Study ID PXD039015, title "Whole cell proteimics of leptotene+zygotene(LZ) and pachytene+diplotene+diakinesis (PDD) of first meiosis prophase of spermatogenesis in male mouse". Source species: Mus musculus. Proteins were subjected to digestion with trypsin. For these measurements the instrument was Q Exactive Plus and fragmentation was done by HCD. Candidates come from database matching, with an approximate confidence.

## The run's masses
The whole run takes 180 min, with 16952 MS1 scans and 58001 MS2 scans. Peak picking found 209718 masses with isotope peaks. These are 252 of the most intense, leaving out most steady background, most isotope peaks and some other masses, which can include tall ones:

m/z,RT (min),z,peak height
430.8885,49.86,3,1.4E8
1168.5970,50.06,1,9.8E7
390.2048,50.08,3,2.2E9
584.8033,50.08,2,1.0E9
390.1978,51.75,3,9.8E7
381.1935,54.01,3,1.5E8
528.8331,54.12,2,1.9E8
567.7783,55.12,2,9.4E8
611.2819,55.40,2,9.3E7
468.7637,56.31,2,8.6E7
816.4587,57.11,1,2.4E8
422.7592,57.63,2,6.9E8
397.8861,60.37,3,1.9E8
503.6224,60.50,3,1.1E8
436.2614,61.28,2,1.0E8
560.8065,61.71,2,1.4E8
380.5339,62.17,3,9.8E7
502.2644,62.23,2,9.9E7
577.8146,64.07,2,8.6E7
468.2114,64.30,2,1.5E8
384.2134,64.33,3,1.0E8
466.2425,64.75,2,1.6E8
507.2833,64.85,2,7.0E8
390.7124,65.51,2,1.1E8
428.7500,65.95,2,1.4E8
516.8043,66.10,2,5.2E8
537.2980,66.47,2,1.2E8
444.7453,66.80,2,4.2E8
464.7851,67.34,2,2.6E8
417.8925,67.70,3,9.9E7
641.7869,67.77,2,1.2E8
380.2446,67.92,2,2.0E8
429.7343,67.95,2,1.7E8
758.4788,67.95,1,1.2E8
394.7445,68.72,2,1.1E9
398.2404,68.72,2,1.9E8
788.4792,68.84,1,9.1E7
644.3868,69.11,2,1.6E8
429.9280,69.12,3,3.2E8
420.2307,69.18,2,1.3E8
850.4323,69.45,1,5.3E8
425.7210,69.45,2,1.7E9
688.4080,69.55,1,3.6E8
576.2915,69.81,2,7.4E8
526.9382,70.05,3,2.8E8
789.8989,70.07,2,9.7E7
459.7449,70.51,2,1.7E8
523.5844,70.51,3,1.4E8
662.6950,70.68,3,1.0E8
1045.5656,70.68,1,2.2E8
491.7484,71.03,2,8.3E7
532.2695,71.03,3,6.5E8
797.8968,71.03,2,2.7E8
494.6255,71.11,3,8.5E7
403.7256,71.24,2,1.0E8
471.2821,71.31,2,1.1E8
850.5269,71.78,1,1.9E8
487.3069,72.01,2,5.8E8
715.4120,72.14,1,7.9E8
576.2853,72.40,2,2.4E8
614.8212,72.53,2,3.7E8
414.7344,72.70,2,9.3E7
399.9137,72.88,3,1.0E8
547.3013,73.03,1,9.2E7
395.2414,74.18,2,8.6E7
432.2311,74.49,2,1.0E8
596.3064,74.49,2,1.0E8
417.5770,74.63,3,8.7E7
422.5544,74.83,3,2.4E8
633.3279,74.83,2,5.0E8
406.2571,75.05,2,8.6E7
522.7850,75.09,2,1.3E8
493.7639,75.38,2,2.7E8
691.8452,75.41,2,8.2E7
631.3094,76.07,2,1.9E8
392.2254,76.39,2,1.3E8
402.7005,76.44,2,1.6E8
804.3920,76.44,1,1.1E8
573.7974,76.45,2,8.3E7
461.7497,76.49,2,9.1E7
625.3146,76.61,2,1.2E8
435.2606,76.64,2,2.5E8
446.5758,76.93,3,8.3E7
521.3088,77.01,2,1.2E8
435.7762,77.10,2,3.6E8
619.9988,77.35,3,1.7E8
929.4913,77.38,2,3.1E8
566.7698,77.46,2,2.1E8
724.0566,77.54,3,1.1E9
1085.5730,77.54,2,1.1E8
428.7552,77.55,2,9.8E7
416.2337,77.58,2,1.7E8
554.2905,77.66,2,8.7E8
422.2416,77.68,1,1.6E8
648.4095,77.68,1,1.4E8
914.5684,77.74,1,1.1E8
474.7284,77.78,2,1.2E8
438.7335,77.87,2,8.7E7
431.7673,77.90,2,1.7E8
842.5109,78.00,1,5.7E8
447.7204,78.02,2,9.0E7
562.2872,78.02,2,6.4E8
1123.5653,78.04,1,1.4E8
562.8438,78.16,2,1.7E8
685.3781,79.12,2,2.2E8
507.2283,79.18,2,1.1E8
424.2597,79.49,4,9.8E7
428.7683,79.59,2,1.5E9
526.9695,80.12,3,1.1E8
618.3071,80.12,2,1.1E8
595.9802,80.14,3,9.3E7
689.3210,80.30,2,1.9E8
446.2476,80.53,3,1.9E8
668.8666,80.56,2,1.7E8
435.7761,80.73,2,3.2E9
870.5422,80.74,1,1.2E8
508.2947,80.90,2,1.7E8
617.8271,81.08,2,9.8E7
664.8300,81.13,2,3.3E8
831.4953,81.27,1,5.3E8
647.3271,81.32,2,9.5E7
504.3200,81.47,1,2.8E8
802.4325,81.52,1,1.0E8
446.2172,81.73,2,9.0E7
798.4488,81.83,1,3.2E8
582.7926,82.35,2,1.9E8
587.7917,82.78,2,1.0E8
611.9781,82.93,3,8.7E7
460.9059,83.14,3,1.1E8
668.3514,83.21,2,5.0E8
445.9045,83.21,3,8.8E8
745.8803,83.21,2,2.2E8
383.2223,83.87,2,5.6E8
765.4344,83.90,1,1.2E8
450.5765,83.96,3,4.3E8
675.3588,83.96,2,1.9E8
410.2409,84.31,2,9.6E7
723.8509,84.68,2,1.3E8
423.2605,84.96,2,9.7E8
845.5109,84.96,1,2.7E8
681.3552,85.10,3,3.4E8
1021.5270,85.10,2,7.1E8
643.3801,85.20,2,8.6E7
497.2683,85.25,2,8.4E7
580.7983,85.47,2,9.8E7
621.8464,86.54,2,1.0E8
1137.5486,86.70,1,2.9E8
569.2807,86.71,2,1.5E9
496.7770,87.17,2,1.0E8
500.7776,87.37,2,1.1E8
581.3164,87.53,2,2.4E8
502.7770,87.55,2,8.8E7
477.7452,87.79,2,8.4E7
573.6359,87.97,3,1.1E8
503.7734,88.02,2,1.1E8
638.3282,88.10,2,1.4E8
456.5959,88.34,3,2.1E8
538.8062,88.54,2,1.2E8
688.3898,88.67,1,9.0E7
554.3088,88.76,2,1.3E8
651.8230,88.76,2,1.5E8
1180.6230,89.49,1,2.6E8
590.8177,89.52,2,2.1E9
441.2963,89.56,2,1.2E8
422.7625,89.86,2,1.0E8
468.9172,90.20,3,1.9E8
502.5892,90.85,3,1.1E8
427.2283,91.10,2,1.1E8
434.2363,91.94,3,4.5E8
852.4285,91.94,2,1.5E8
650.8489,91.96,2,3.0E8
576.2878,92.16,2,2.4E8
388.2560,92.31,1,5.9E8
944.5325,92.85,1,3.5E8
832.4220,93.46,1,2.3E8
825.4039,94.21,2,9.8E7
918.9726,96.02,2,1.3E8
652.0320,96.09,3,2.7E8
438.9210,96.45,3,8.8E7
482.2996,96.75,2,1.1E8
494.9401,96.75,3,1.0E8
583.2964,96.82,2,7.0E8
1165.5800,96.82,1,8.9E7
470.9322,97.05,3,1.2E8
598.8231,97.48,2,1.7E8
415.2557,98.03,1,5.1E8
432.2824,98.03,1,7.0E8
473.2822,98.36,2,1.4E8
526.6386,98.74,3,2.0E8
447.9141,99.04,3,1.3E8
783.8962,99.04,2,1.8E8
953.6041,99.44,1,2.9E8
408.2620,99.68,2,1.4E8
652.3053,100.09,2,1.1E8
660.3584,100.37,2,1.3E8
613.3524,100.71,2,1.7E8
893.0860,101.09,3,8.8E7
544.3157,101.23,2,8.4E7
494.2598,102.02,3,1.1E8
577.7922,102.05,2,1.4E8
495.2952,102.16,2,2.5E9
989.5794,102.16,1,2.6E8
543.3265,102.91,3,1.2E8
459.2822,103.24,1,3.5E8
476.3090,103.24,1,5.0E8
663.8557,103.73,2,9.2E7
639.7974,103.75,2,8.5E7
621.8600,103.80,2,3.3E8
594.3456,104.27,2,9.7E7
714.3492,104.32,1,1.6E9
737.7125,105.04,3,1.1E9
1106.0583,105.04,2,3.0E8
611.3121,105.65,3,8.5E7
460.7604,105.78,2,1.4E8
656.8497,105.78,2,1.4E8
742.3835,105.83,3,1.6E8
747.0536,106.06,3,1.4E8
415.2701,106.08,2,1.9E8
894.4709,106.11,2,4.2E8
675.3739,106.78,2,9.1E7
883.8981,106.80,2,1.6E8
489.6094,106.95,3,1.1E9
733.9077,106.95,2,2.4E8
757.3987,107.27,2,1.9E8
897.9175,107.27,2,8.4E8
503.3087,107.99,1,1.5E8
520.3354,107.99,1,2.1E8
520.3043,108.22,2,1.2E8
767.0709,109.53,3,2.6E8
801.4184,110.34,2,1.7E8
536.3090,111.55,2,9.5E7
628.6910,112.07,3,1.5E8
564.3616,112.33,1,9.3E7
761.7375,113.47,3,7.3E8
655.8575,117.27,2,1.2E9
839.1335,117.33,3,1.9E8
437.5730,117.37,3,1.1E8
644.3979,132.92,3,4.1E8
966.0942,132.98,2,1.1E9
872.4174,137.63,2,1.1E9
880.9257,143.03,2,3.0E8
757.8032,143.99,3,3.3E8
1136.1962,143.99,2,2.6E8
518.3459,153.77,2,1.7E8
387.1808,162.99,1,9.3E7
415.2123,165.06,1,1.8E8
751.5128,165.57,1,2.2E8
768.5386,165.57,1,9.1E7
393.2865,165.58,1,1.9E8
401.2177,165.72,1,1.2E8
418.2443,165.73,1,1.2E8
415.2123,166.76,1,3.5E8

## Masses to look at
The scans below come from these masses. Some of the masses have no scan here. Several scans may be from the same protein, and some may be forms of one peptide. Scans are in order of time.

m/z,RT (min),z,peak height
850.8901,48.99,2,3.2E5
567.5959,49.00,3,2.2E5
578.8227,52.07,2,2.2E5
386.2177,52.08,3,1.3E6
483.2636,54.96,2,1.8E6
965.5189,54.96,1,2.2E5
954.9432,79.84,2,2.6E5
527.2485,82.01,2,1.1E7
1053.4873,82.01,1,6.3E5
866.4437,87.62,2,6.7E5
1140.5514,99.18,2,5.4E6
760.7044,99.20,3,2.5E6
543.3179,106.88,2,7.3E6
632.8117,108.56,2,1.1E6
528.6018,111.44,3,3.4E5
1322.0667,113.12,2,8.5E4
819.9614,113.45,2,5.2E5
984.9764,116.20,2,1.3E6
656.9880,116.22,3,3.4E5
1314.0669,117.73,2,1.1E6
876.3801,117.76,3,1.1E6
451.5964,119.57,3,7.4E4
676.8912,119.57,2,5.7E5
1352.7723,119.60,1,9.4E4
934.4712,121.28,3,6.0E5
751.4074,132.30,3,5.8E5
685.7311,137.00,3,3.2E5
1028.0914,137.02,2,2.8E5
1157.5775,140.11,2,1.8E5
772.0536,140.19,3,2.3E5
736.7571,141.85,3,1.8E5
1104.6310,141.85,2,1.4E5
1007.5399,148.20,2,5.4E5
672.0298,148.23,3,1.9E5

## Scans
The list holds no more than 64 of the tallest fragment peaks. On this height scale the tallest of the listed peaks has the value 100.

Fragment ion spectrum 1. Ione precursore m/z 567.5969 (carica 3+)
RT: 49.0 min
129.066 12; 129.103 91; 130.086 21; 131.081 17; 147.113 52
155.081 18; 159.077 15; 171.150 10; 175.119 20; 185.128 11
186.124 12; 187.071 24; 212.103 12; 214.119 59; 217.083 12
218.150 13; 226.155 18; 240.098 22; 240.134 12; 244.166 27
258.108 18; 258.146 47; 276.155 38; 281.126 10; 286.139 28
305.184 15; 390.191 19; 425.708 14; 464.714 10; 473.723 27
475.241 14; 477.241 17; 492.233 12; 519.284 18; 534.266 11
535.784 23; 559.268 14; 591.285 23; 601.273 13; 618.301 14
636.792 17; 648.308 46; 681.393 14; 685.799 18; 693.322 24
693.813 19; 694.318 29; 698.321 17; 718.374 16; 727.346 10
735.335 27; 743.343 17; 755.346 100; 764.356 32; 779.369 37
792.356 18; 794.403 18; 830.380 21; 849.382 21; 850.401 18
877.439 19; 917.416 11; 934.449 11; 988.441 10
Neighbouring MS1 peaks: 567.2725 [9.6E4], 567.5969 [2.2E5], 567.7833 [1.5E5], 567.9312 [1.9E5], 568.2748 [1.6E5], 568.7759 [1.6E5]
Assigned peaks: 175.119 = y1 | 477.241 = y4 | 534.266 = y5 | 591.285 = y6 | 648.308 = y7 | 735.335 = y8 | 792.356 = y9 | 849.382 = y10 | 473.723 = y11^2+ | 698.321 = b8 | 755.346 = b9 | 464.714 = y11-18^2+ | 727.346 = a9 | 212.103 = GGP internal
What it could be:
  (+42.01)-AERGGAGGGPGGSGGGSSQR	99%
Another precursor seems to contribute: RFENAPDSAK, 2+, precursor 567.78. Ions: 147.113 = y1 | 218.150 = y2 | 305.184 = y3 | 618.301 = b5 | 830.380 = b7 | 917.416 = b8

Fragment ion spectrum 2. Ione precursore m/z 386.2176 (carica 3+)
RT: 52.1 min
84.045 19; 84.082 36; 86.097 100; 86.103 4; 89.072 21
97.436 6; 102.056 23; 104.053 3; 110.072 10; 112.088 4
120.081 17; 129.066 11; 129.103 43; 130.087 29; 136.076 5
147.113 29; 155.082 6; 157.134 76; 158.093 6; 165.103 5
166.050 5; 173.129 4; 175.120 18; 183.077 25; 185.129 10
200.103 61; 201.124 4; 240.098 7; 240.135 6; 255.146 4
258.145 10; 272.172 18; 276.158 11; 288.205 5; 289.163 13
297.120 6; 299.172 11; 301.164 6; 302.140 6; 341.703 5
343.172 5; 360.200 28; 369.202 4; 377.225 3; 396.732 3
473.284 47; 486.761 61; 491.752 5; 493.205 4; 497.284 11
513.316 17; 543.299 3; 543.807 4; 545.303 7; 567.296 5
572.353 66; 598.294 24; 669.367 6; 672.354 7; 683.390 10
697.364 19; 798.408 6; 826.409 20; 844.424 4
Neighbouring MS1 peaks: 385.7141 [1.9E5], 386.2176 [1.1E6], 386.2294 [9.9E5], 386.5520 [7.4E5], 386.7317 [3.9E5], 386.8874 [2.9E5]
Assigned peaks: 147.113 = y1 | 276.158 = y2 | 672.354 = y6 | 486.761 = y9^2+ | 543.299 = y10^2+ | 185.129 = b2 | 129.103 = y1-18 | 130.087 = y1-17 | 258.145 = y2-18 | 157.134 = a2 | 301.164 = SGR internal | 84.045 = imm(E-18) | 84.082 = imm(K-17) | 86.097 = imm(L/I) | 102.056 = imm(E) | 112.088 = imm(R-17)
What it could be:
  ALSGRPAEVEK	99%

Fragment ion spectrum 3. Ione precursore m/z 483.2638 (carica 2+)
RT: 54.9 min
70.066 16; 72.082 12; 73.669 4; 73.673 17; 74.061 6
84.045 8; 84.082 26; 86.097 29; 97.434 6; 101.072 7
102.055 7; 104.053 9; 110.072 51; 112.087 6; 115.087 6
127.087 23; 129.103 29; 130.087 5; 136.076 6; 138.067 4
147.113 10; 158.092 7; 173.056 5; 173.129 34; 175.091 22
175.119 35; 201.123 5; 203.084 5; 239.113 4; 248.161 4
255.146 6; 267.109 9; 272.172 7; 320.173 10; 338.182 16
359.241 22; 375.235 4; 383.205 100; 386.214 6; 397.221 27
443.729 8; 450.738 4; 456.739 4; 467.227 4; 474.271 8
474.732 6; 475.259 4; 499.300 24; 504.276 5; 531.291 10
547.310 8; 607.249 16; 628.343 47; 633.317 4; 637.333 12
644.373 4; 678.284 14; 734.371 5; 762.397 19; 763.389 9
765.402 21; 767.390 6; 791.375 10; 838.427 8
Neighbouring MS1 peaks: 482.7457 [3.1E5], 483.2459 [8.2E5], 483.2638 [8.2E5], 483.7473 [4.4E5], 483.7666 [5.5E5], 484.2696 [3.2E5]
Assigned peaks: 175.119 = y1 | 272.172 = y2 | 386.214 = y3 | 499.300 = y4 | 628.343 = y5 | 765.402 = y6 | 383.205 = y6^2+ | 201.123 = b2 | 338.182 = b3 | 467.227 = b4 | 158.092 = y1-17 | 255.146 = y2-17 | 320.173 = b3-18 | 173.129 = a2 | 239.113 = HE-28 internal | 267.109 = HE internal | 70.066 = imm(P) | 84.045 = imm(E-18) | 86.097 = imm(L/I) | 102.055 = imm(E) | 110.072 = imm(H) | 112.087 = imm(R-17)
What it could be:
  SLHELNPR	99%
Another precursor seems to contribute: GDRYDAIR, 2+, precursor 483.25. Ions: 173.056 = b2 | 359.241 = y3 | 474.271 = y4 | 607.249 = b5 | 637.333 = y5 | 678.284 = b6 | 791.375 = b7

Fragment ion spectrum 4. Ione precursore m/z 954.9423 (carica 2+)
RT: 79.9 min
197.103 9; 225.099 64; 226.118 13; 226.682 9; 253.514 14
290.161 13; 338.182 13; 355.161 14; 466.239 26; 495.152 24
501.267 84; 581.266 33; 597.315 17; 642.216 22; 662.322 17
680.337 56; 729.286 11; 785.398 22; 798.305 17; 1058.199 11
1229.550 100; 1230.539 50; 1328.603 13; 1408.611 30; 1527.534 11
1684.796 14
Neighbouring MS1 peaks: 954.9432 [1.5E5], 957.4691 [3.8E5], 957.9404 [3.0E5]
Assigned peaks: 501.267 = y4 | 1229.550 = y11 | 1328.603 = y12 | 1684.796 = y15 | 225.099 = b2 | 338.182 = b3 | 466.239 = b4 | 581.266 = b5 | 680.337 = b6 | 1408.611 = b13 | 662.322 = b6-18 | 197.103 = a2 | 226.118 = PQ internal | 355.161 = PQE internal
What it could be:
  HSIQDVPGDMEQAPQEK	90%

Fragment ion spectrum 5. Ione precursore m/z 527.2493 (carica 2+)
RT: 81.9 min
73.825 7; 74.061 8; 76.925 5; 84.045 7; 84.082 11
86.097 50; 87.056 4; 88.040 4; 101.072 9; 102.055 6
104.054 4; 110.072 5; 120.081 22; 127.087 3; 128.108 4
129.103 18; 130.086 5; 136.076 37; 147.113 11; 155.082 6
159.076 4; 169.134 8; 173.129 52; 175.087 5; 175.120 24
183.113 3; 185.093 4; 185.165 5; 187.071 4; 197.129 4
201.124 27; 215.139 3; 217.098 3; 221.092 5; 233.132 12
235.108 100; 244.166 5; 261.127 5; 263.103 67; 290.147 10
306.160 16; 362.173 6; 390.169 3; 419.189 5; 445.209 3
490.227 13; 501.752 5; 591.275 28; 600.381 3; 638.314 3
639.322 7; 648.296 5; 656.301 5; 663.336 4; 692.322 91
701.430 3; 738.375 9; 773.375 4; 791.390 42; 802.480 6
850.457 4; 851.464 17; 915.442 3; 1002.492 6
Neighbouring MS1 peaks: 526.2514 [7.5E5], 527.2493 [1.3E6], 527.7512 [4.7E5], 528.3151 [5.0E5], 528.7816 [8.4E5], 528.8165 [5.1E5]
Assigned peaks: 175.120 = y1 | 290.147 = y2 | 419.189 = y3 | 490.227 = y4 | 591.275 = y5 | 692.322 = y6 | 791.390 = y7 | 263.103 = b2 | 362.173 = b3 | 773.375 = y7-18 | 445.209 = b4-18 | 88.040 = a1 | 235.108 = a2 | 173.129 = VT-28 internal | 183.113 = VT-18 internal | 201.124 = VT internal | 74.061 = imm(T) | 84.045 = imm(E-18) | 102.055 = imm(E) | 120.081 = imm(F)
What it could be:
  DFVTTAEDR	99%

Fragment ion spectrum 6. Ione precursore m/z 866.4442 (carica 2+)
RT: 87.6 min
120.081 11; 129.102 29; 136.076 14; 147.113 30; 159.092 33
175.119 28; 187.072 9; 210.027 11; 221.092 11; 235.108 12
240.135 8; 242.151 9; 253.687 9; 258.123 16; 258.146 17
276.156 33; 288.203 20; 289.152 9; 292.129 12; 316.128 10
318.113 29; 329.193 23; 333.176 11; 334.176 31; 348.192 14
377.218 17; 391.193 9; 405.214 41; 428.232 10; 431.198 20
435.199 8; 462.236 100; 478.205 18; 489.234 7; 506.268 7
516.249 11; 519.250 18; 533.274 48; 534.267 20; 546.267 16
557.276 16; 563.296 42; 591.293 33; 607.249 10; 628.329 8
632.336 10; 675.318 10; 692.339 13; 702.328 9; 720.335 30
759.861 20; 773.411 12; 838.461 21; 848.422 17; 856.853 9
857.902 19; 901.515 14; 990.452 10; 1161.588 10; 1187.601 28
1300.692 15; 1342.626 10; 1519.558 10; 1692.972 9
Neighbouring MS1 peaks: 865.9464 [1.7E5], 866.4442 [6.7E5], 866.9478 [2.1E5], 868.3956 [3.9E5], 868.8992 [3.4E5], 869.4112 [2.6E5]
Assigned peaks: 175.119 = y1 | 288.203 = y2 | 773.411 = y6 | 901.515 = y7 | 1187.601 = y10 | 1300.692 = y11 | 187.072 = b2 | 318.113 = b3 | 431.198 = b4 | 628.329 = y5-17
What it could be:
  GEMLLNGDKQEVEIR at M+1	99%

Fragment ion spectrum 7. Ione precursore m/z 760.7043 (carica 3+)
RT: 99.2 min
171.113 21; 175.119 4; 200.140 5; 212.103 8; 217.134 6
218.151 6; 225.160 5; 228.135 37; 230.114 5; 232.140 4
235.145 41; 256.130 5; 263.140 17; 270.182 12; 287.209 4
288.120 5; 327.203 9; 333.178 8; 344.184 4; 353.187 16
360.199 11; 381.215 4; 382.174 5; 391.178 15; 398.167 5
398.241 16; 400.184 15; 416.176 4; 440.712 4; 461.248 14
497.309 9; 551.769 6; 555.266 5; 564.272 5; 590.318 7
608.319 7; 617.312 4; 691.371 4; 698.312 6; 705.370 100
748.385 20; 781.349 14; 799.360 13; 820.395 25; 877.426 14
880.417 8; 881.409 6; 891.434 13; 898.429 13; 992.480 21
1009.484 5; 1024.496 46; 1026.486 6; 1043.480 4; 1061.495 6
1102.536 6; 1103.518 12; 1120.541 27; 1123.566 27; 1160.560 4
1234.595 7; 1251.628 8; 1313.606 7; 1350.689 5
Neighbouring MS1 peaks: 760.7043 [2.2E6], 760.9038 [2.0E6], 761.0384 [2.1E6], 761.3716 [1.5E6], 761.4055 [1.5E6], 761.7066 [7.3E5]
Assigned peaks: 175.119 = y1 | 232.140 = y2 | 360.199 = y4 | 461.248 = y5 | 608.319 = y6 | 705.370 = y7 | 353.187 = y7^2+ | 820.395 = y8 | 891.434 = y9 | 992.480 = y10 | 1120.541 = y11 | 1009.484 = y21^2+ | 263.140 = b2 | 1061.495 = b11 | 1160.560 = b12 | 344.184 = y7-18^2+ | 1102.536 = y11-18 | 1103.518 = y11-17 | 551.769 = y11-18^2+ | 1043.480 = b11-18 | 235.145 = a2 | 200.140 = VQ-28 internal | 212.103 = QT-18 internal | 228.135 = VQ internal | 230.114 = QT internal | 256.130 = PGT internal | 288.120 = TAD internal | 400.184 = PSNT internal | 416.176 = QTAD internal
What it could be:
  YVPGTSGPSNTVQTADPFTGAGR	99%

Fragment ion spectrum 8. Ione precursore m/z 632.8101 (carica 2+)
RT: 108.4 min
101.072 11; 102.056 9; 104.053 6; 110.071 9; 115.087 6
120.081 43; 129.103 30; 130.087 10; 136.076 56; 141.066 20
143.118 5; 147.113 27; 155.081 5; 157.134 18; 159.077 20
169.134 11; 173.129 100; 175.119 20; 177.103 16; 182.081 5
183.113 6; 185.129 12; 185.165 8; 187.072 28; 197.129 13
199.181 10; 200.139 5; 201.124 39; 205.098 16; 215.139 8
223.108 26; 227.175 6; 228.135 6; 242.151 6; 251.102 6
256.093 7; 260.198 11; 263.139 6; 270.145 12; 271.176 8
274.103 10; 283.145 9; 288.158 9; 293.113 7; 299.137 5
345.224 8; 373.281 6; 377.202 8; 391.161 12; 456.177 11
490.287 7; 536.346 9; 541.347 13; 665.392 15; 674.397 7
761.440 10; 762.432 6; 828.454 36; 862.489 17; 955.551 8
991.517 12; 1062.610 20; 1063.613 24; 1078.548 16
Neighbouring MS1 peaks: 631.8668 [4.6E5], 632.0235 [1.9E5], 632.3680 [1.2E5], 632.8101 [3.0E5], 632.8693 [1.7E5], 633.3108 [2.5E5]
Assigned peaks: 147.113 = y1 | 260.198 = y2 | 373.281 = y3 | 536.346 = y4 | 665.392 = y5 | 828.454 = y6 | 991.517 = y7 | 1078.548 = y8 | 187.072 = b2 | 274.103 = b3 | 129.103 = y1-18 | 130.087 = y1-17 | 256.093 = b3-18 | 159.077 = a2 | 456.177 = YYE internal | 102.056 = imm(E) | 136.076 = imm(Y)
What it could be:
  ADSYYEYLLK	99%

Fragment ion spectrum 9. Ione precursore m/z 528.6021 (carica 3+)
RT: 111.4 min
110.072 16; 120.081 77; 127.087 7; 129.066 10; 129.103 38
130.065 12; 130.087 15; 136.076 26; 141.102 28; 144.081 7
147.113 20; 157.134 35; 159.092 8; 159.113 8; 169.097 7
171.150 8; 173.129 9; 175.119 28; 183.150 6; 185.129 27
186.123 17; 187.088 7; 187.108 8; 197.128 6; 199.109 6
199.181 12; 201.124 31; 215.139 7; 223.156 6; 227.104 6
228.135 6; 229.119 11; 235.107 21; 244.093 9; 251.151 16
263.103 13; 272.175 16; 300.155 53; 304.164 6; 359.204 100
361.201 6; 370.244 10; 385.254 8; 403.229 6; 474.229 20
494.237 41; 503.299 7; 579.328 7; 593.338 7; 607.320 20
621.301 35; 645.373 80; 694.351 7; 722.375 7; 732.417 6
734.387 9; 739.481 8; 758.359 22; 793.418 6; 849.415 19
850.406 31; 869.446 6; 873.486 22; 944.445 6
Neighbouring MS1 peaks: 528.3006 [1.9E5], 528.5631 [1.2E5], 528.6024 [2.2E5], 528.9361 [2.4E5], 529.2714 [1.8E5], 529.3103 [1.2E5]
Assigned peaks: 175.119 = y1 | 359.204 = y3 | 474.229 = y4 | 621.301 = y5 | 734.387 = y6 | 849.415 = y7 | 251.151 = b2 | 494.237 = b4 | 607.320 = b5 | 304.164 = b5^2+ | 850.406 = b7 | 361.201 = b3-18 | 223.156 = a2 | 579.328 = a5 | 110.072 = imm(H) | 120.081 = imm(F)
What it could be:
  HLQDLQDLFDPSR	99%

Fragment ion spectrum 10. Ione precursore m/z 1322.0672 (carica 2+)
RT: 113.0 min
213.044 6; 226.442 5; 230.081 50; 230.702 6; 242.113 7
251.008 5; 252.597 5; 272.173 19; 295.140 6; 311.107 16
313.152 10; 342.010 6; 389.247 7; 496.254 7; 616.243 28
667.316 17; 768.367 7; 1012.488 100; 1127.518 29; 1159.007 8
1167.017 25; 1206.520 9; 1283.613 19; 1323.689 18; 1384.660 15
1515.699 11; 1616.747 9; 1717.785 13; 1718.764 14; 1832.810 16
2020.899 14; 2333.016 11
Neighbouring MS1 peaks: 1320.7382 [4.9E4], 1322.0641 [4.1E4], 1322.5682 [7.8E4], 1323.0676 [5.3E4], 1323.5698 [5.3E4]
Assigned peaks: 496.254 = y4 | 667.316 = y6 | 768.367 = y7 | 1012.488 = y9 | 1127.518 = y10 | 1283.613 = y12 | 1384.660 = y13 | 1515.699 = y14 | 1616.747 = y15 | 1717.785 = y16 | 1832.810 = y17 | 2020.899 = y19 | 2333.016 = y23 | 1167.017 = y23^2+ | 311.107 = b2 | 242.113 = PGS internal | 313.152 = PGSA internal
What it could be:
  YM(+15.99)PGSAGMDTTMTGVDPFTGNSAYR	99%

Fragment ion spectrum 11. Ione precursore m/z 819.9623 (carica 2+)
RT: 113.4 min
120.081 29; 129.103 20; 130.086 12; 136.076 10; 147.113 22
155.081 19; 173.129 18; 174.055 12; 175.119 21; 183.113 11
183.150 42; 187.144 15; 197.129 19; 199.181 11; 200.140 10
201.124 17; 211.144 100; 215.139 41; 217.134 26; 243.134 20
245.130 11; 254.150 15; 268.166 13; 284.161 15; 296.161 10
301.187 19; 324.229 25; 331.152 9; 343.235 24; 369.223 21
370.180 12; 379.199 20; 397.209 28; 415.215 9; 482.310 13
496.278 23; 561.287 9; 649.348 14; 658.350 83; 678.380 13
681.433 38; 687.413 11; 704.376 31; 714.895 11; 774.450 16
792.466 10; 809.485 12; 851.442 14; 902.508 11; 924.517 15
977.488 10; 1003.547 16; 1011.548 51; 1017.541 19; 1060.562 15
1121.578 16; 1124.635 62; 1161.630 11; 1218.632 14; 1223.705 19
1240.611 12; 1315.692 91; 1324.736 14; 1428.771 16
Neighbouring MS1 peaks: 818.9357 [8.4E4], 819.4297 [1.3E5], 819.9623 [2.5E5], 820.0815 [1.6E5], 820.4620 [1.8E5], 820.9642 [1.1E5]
Assigned peaks: 147.113 = y1 | 343.235 = y3 | 678.380 = y6 | 1003.547 = y9 | 1060.562 = y10 | 1161.630 = y11 | 1218.632 = y12 | 1315.692 = y13 | 658.350 = y13^2+ | 1428.771 = y14 | 714.895 = y14^2+ | 211.144 = b2 | 324.229 = b3 | 129.103 = y1-18 | 130.086 = y1-17 | 649.348 = y13-18^2+ | 183.150 = a2 | 254.150 = GPV internal | 268.166 = LPG internal | 120.081 = imm(F)
What it could be:
  LPLPGTGPVEFSTPVK	99%
Another precursor seems to contribute: ELATVLSDQPGLLGPK, 2+, precursor 819.46. Ions: 243.134 = b2 | 301.187 = y3 | 681.433 = y7 | 809.485 = y8 | 924.517 = y9 | 1011.548 = y10 | 1124.635 = y11 | 1223.705 = y12

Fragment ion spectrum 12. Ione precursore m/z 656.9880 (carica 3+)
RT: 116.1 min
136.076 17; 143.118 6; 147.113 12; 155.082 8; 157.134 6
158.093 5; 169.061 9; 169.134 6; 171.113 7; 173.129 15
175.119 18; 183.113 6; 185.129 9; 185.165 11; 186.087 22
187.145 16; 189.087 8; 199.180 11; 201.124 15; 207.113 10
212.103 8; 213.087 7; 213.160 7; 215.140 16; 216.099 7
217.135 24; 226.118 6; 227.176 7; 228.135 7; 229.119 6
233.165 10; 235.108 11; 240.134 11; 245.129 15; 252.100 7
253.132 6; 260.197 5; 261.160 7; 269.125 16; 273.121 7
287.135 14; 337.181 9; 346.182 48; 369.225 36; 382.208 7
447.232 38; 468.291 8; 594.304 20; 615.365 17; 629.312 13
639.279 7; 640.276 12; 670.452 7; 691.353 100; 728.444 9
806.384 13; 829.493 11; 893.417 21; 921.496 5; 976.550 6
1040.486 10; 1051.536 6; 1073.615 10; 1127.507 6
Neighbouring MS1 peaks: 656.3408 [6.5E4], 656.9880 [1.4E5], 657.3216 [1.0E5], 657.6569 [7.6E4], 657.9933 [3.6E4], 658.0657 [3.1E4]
Assigned peaks: 175.119 = y1 | 346.182 = y4 | 447.232 = y5 | 594.304 = y6 | 691.353 = y7 | 806.384 = y8 | 893.417 = y9 | 1040.486 = y10 | 1127.507 = y11 | 186.087 = b2 | 287.135 = b3 | 337.181 = y7-18^2+ | 169.061 = b2-17 | 269.125 = b3-18 | 382.208 = b4-18 | 158.093 = a2 | 143.118 = LG-28 internal | 171.113 = LG internal | 187.145 = TL-28 internal | 189.087 = TS internal | 207.113 = SF-28 internal | 213.087 = DP internal | 215.140 = TL internal | 216.099 = NT internal | 217.135 = PF-28 internal | 228.135 = GLG internal | 235.108 = SF internal | 245.129 = PF internal | 273.121 = GNT internal
What it could be:
  GQTLGLGNTSFSDPFTGGGR	99%

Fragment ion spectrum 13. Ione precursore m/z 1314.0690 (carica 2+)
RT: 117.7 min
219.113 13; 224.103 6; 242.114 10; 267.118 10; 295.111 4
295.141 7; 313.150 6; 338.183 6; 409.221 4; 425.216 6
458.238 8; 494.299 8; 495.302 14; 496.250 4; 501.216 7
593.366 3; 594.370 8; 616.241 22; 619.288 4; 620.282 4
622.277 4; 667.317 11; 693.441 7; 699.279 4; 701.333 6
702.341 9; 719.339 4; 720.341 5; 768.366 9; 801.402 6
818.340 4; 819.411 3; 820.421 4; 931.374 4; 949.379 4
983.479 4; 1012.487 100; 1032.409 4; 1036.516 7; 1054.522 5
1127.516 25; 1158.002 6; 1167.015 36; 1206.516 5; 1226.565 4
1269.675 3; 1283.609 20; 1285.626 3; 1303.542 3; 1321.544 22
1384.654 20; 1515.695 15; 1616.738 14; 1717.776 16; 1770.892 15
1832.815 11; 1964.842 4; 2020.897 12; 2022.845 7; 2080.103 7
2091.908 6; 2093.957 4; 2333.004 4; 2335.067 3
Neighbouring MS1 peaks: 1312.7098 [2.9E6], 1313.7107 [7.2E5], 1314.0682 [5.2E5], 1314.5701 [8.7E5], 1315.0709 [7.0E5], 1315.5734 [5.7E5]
Relative to scan 10, this peptide measures about 16.00 Da lighter. Recurring here: scan 10's y13, y14, y15, y16, y17, y19, y23 and y23^2+. Moved by the same mass: that scan's b2 to 295.111.
Assigned peaks: 338.183 = y2 | 409.221 = y3 | 496.250 = y4 | 667.317 = y6 | 768.366 = y7 | 1012.487 = y9 | 1127.516 = y10 | 1283.609 = y12 | 1384.654 = y13 | 1515.695 = y14 | 1616.738 = y15 | 1717.776 = y16 | 1832.815 = y17 | 2020.897 = y19 | 2091.908 = y20 | 2333.004 = y23 | 1167.015 = y23^2+ | 295.111 = b2 | 1158.002 = y23-18^2+ | 267.118 = a2 | 224.103 = PGS-18 internal | 242.114 = PGS internal | 313.150 = PGSA internal | 501.216 = PGSAGM internal
What it could be:
  YMPGSAGMDTTMTGVDPFTGNSAYR	99%

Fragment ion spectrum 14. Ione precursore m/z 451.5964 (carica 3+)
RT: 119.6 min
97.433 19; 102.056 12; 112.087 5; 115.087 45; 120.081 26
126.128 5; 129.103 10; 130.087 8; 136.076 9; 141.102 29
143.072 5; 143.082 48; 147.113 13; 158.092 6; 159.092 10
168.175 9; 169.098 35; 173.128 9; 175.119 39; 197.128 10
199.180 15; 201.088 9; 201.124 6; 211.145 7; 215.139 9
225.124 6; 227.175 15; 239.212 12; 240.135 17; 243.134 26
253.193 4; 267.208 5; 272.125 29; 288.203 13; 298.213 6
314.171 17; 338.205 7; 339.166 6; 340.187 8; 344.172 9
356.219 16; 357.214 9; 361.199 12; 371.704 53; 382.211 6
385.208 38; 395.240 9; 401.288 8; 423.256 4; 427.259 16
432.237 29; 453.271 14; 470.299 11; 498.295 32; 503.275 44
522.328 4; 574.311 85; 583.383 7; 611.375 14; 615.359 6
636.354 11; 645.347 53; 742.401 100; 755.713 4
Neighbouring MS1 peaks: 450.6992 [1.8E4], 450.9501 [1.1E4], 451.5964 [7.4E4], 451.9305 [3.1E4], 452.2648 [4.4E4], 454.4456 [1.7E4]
Assigned peaks: 175.119 = y1 | 361.199 = y2 | 432.237 = y3 | 503.275 = y4 | 574.311 = y5 | 645.347 = y6 | 742.401 = y7 | 371.704 = y7^2+ | 143.082 = b2 | 272.125 = b3 | 385.208 = b4 | 498.295 = b5 | 611.375 = b6 | 158.092 = y1-17 | 344.172 = y2-17 | 115.087 = a2 | 357.214 = a4 | 470.299 = a5 | 583.383 = a6 | 141.102 = PA-28 internal | 169.098 = PA internal | 199.180 = LL-28 internal | 201.088 = AE internal | 211.145 = LP internal | 215.139 = EL-28 internal | 225.124 = EL-18 internal | 227.175 = LL internal | 240.135 = PAA internal | 243.134 = EL internal | 314.171 = AEL internal | 338.205 = ELL-18 internal | 356.219 = ELL internal | 382.211 = PAAAA internal | 427.259 = AELL internal | 102.056 = imm(E) | 112.087 = imm(R-17) | 159.092 = imm(W)
What it could be:
  AAELLLPAAAAWR	99%

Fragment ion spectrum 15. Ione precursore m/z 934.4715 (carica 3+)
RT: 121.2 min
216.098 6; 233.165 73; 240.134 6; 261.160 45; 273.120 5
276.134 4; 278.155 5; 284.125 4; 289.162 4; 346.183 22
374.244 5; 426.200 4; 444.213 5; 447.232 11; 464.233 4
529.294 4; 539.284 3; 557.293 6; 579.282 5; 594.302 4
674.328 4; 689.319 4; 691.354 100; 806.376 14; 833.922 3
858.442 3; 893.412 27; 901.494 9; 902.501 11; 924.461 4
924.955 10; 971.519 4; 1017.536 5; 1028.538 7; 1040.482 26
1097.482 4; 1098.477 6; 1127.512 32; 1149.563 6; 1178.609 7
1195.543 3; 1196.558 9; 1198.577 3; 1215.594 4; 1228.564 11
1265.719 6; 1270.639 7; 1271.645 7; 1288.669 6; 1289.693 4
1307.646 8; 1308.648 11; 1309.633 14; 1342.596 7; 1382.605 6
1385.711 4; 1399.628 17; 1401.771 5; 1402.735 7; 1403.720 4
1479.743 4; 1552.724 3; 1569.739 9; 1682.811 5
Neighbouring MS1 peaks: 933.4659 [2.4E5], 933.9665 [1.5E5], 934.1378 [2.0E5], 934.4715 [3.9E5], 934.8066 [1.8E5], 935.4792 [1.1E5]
Assigned peaks: 289.162 = y3 | 346.183 = y4 | 447.232 = y5 | 594.302 = y6 | 691.354 = y7 | 806.376 = y8 | 893.412 = y9 | 1040.482 = y10 | 1127.512 = y11 | 1228.564 = y12 | 1342.596 = y13 | 1399.628 = y14 | 1569.739 = y16 | 1682.811 = y17 | 1270.639 = y25^2+ | 261.160 = b2 | 374.244 = b3 | 1017.536 = b9 | 1401.771 = b13 | 674.328 = y7-17 | 1382.605 = y14-17 | 1552.724 = y16-17 | 233.165 = a2 | 216.098 = NT internal | 273.120 = GNT internal | 444.213 = IDNT internal
What it could be:
  FIIDNTKGQTLGLGNTSFSDPFTGGGR at M+1	99%

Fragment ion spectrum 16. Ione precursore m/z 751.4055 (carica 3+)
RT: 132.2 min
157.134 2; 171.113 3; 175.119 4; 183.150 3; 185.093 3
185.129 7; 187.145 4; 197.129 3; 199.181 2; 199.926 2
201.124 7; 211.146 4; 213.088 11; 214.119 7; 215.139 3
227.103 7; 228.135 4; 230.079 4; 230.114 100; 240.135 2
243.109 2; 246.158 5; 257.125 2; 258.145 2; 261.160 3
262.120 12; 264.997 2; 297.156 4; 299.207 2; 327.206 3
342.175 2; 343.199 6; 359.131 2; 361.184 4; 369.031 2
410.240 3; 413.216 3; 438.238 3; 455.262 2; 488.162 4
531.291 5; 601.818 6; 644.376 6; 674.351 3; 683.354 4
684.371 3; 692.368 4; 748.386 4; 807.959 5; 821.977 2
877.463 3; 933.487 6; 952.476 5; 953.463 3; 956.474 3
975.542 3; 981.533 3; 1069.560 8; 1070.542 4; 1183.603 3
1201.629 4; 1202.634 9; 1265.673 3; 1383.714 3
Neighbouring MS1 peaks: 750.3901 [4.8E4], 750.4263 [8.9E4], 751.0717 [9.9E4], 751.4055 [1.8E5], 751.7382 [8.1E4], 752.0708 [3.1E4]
Assigned peaks: 175.119 = y1 | 297.156 = y5^2+ | 361.184 = y6^2+ | 1383.714 = y12 | 692.368 = y12^2+ | 257.125 = b2 | 683.354 = y12-18^2+
What it could be:
  QQAVRPSTPHTITLQPSSFR at M+1	35%
  something else	65%

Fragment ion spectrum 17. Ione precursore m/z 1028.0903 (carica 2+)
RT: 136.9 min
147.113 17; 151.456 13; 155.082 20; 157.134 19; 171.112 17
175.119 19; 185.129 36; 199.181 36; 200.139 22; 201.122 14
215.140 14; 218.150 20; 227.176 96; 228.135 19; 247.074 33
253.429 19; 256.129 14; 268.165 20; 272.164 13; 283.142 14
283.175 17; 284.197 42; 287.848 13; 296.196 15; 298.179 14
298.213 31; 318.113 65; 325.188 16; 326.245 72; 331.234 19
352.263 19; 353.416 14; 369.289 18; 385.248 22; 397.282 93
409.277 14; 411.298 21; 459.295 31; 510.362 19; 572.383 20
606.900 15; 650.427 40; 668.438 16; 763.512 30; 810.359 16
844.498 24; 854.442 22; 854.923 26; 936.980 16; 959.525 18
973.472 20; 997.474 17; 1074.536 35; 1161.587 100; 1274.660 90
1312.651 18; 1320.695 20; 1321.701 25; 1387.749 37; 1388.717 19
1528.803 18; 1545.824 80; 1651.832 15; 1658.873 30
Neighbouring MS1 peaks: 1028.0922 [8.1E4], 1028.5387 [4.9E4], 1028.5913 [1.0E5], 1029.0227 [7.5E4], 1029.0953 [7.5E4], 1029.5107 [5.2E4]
Assigned peaks: 147.113 = y1 | 218.150 = y2 | 331.234 = y3 | 459.295 = y4 | 572.383 = y5 | 844.498 = y8 | 959.525 = y9 | 1074.536 = y10 | 1161.587 = y11 | 1274.660 = y12 | 1387.749 = y13 | 1545.824 = y15 | 227.176 = b2 | 326.245 = b3 | 397.282 = b4 | 510.362 = b5 | 668.438 = b7 | 200.139 = y2-18 | 201.122 = y2-17 | 1528.803 = y15-17 | 650.427 = b7-18 | 763.512 = b8-18 | 199.181 = a2 | 369.289 = a4 | 157.134 = AL-28 internal | 171.112 = VA internal | 185.129 = AL internal | 215.140 = TL internal | 284.197 = LVA internal | 385.248 = LGTL internal
What it could be:
  LLVALGTLISDDSNAIQLAK	99%

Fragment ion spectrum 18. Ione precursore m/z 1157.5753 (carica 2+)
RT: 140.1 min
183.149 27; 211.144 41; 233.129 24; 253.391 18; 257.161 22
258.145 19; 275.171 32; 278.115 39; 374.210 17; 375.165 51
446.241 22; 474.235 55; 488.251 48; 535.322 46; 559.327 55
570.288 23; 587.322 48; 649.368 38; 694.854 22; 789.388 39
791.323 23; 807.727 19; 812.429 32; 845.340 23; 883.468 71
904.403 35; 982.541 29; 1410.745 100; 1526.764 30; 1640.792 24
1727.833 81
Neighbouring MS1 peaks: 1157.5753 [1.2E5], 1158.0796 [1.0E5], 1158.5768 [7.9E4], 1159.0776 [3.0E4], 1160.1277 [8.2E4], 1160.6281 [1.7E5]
Assigned peaks: 275.171 = y2 | 535.322 = y4 | 649.368 = y5 | 812.429 = y6 | 883.468 = y7 | 982.541 = y8 | 1410.745 = y11 | 1640.792 = y13 | 1727.833 = y14 | 211.144 = b2 | 374.210 = b3 | 488.251 = b4 | 587.322 = b5 | 789.388 = b7 | 904.403 = b8 | 257.161 = y2-18 | 258.145 = y2-17 | 570.288 = b5-17 | 183.149 = a2 | 559.327 = a5 | 278.115 = YN internal | 375.165 = PYN internal | 474.235 = PYNV internal
What it could be:
  LPYNVSDDPW(+31.99)LVAYNFLQK	85%
  something else	15%

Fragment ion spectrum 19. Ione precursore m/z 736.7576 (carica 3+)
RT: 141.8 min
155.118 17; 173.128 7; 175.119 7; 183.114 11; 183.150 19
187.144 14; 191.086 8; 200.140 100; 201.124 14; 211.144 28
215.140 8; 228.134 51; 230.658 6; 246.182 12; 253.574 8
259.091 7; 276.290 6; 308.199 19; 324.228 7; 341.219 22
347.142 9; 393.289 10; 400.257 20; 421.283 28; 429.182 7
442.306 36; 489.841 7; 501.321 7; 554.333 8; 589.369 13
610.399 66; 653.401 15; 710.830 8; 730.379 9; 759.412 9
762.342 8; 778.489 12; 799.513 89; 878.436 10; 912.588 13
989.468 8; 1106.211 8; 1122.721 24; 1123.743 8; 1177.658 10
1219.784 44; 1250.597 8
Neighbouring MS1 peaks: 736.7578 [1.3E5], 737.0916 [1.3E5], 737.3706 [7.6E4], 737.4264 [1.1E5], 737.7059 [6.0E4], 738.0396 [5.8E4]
Assigned peaks: 246.182 = y2 | 173.128 = y3^2+ | 442.306 = y4 | 589.369 = y5 | 799.513 = y7 | 400.257 = y7^2+ | 912.588 = y8 | 1122.721 = y10 | 1219.784 = y11 | 610.399 = y11^2+ | 228.134 = b2 | 341.219 = b3 | 730.379 = b7 | 989.468 = b9 | 200.140 = a2 | 183.114 = LS-18 internal | 183.150 = PI-28 internal | 201.124 = LS internal | 211.144 = PI internal | 308.199 = PPI internal | 324.228 = PII internal | 347.142 = QSM internal | 421.283 = PPII internal | 554.333 = PLFPV internal | 653.401 = PLFPVV internal
What it could be:
  NILSSQSMQPPIIPLFPVVK	99%

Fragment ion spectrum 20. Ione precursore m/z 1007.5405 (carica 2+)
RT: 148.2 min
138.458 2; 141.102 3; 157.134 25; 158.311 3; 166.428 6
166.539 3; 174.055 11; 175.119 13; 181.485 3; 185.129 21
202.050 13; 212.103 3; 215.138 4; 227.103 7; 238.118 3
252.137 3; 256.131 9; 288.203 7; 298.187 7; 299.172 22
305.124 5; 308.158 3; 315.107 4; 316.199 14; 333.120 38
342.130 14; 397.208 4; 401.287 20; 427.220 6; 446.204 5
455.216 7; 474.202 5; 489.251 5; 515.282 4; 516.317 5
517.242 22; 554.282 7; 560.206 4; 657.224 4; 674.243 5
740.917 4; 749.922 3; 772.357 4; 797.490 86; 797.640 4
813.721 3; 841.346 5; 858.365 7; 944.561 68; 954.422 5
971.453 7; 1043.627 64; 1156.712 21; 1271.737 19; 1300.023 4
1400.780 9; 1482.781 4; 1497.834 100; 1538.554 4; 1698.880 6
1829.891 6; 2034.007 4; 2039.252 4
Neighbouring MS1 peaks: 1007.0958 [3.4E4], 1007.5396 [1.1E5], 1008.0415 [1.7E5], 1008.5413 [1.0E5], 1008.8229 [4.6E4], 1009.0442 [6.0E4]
Assigned peaks: 175.119 = y1 | 288.203 = y2 | 401.287 = y3 | 516.317 = y4 | 797.490 = y7 | 944.561 = y8 | 1043.627 = y9 | 1156.712 = y10 | 1271.737 = y11 | 1400.780 = y12 | 1497.834 = y13 | 185.129 = b2 | 299.172 = b3 | 517.242 = b4 | 858.365 = b7 | 971.453 = b8 | 1698.880 = y14-17 | 841.346 = b7-17 | 954.422 = b8-17 | 157.134 = a2 | 489.251 = a4 | 227.103 = PE internal | 305.124 = NW(+31.99)-28 internal | 333.120 = NW(+31.99) internal | 342.130 = PED internal | 397.208 = PALD internal | 446.204 = INW(+31.99) internal | 455.216 = PEDI internal | 554.282 = PEDIV internal
What it could be:
  AINW(+31.99)PEDIVFPALDILR	90%

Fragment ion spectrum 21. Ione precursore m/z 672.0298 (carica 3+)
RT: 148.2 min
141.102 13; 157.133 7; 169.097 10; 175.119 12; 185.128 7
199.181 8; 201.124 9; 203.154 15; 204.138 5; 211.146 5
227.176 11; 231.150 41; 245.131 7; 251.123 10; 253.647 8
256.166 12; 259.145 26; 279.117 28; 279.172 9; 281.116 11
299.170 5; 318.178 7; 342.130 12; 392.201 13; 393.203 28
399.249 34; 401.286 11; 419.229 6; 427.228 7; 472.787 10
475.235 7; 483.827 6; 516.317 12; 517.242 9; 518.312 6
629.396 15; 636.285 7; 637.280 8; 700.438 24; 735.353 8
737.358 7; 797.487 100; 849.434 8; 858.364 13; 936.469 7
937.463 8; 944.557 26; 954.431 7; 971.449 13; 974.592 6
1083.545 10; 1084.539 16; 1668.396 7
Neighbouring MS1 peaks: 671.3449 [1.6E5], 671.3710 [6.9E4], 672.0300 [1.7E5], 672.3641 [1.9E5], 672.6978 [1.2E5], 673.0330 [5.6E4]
The same neutral mass as scan 20, at another charge and at about the same time. The peaks in common include that scan's b4, b7, b8, y1, y3, y4, y7 and y8.
Assigned peaks: 175.119 = y1 | 401.286 = y3 | 516.317 = y4 | 629.396 = y5 | 700.438 = y6 | 797.487 = y7 | 399.249 = y7^2+ | 944.557 = y8 | 472.787 = y8^2+ | 185.128 = b2 | 299.170 = b3 | 517.242 = b4 | 858.364 = b7 | 971.449 = b8 | 954.431 = b8-17 | 157.133 = a2 | 141.102 = PA-28 internal | 169.097 = PA internal | 199.181 = IL-28 internal | 227.176 = IL internal | 245.131 = FP internal | 342.130 = PED internal
What it could be:
  AINW(+31.99)PEDIVFPALDILR	90%

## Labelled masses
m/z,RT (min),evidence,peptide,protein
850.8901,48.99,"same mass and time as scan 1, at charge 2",(+42.01)-AERGGAGGGPGGSGGGSSQR,Pacs1
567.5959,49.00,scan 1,(+42.01)-AERGGAGGGPGGSGGGSSQR,Pacs1
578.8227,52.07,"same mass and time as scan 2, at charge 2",ALSGRPAEVEK,Man1b1
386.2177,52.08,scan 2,ALSGRPAEVEK,Man1b1
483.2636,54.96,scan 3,SLHELNPR,QNG1
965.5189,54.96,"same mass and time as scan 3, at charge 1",SLHELNPR,QNG1
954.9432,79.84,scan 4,HSIQDVPGDMEQAPQEK,Rapgef6
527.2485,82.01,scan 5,DFVTTAEDR,Plaa
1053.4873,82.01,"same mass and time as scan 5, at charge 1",DFVTTAEDR,Plaa
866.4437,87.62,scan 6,GEMLLNGDKQEVEIR at M+1,QNG1
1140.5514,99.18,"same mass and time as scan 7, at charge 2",YVPGTSGPSNTVQTADPFTGAGR,Plaa
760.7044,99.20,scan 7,YVPGTSGPSNTVQTADPFTGAGR,Plaa
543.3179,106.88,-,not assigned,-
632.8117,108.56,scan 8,ADSYYEYLLK,Man1b1
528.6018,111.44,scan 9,HLQDLQDLFDPSR,Rapgef6
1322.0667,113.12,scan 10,YM(+15.99)PGSAGMDTTMTGVDPFTGNSAYR,Plaa
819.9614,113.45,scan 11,LPLPGTGPVEFSTPVK,Scap
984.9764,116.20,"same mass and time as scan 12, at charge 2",GQTLGLGNTSFSDPFTGGGR,Plaa
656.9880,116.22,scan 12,GQTLGLGNTSFSDPFTGGGR,Plaa
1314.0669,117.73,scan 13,YMPGSAGMDTTMTGVDPFTGNSAYR,Plaa
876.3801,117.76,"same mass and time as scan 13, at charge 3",YMPGSAGMDTTMTGVDPFTGNSAYR,Plaa
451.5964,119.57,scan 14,AAELLLPAAAAWR,QNG1
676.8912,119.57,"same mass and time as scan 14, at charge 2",AAELLLPAAAAWR,QNG1
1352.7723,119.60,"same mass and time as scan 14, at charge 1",AAELLLPAAAAWR,QNG1
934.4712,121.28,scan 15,FIIDNTKGQTLGLGNTSFSDPFTGGGR at M+1,Plaa
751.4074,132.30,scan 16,QQAVRPSTPHTITLQPSSFR at M+1 (only a guess),"Scap, if the peptide is right"
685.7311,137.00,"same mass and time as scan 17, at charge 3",LLVALGTLISDDSNAIQLAK,Plaa
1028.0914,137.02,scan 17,LLVALGTLISDDSNAIQLAK,Plaa
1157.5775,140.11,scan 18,LPYNVSDDPW(+31.99)LVAYNFLQK,Plaa
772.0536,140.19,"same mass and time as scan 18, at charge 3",LPYNVSDDPW(+31.99)LVAYNFLQK,Plaa
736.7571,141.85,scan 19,NILSSQSMQPPIIPLFPVVK,Rapgef6
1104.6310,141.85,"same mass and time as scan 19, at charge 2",NILSSQSMQPPIIPLFPVVK,Rapgef6
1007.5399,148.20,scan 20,AINW(+31.99)PEDIVFPALDILR,Plaa
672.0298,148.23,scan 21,AINW(+31.99)PEDIVFPALDILR,Plaa

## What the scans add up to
- Scans 2 and 8: 2 peptides of Endoplasmic reticulum mannosyl-oligosaccharide 1,2-alpha-mannosidase (Man1b1, A2AJ15). These scans cover residues 76-86 and 421-430 of its 658 residues.
- Scans 3, 6 and 14: 3 peptides of Queuosine 5'-phosphate N-glycosylase/hydrolase (QNG1, G3X8U3). These scans cover residues 31-43, 49-56 and 263-277 of its 338 residues.
- Scans 4, 9 and 19: 3 peptides of Rap guanine nucleotide exchange factor (GEF) 6 (Rapgef6, Q5NCJ1). These scans cover residues 643-659, 979-991 and 998-1017 of its 1609 residues.
- Scans 5, 7, 10, 12, 13, 15, 17, 18, 20 and 21: 8 peptides of Phospholipase A-2-activating protein (Plaa, P27612). These scans cover residues 245-253, 418-436, 450-524, 602-618 and 744-763 of its 794 residues.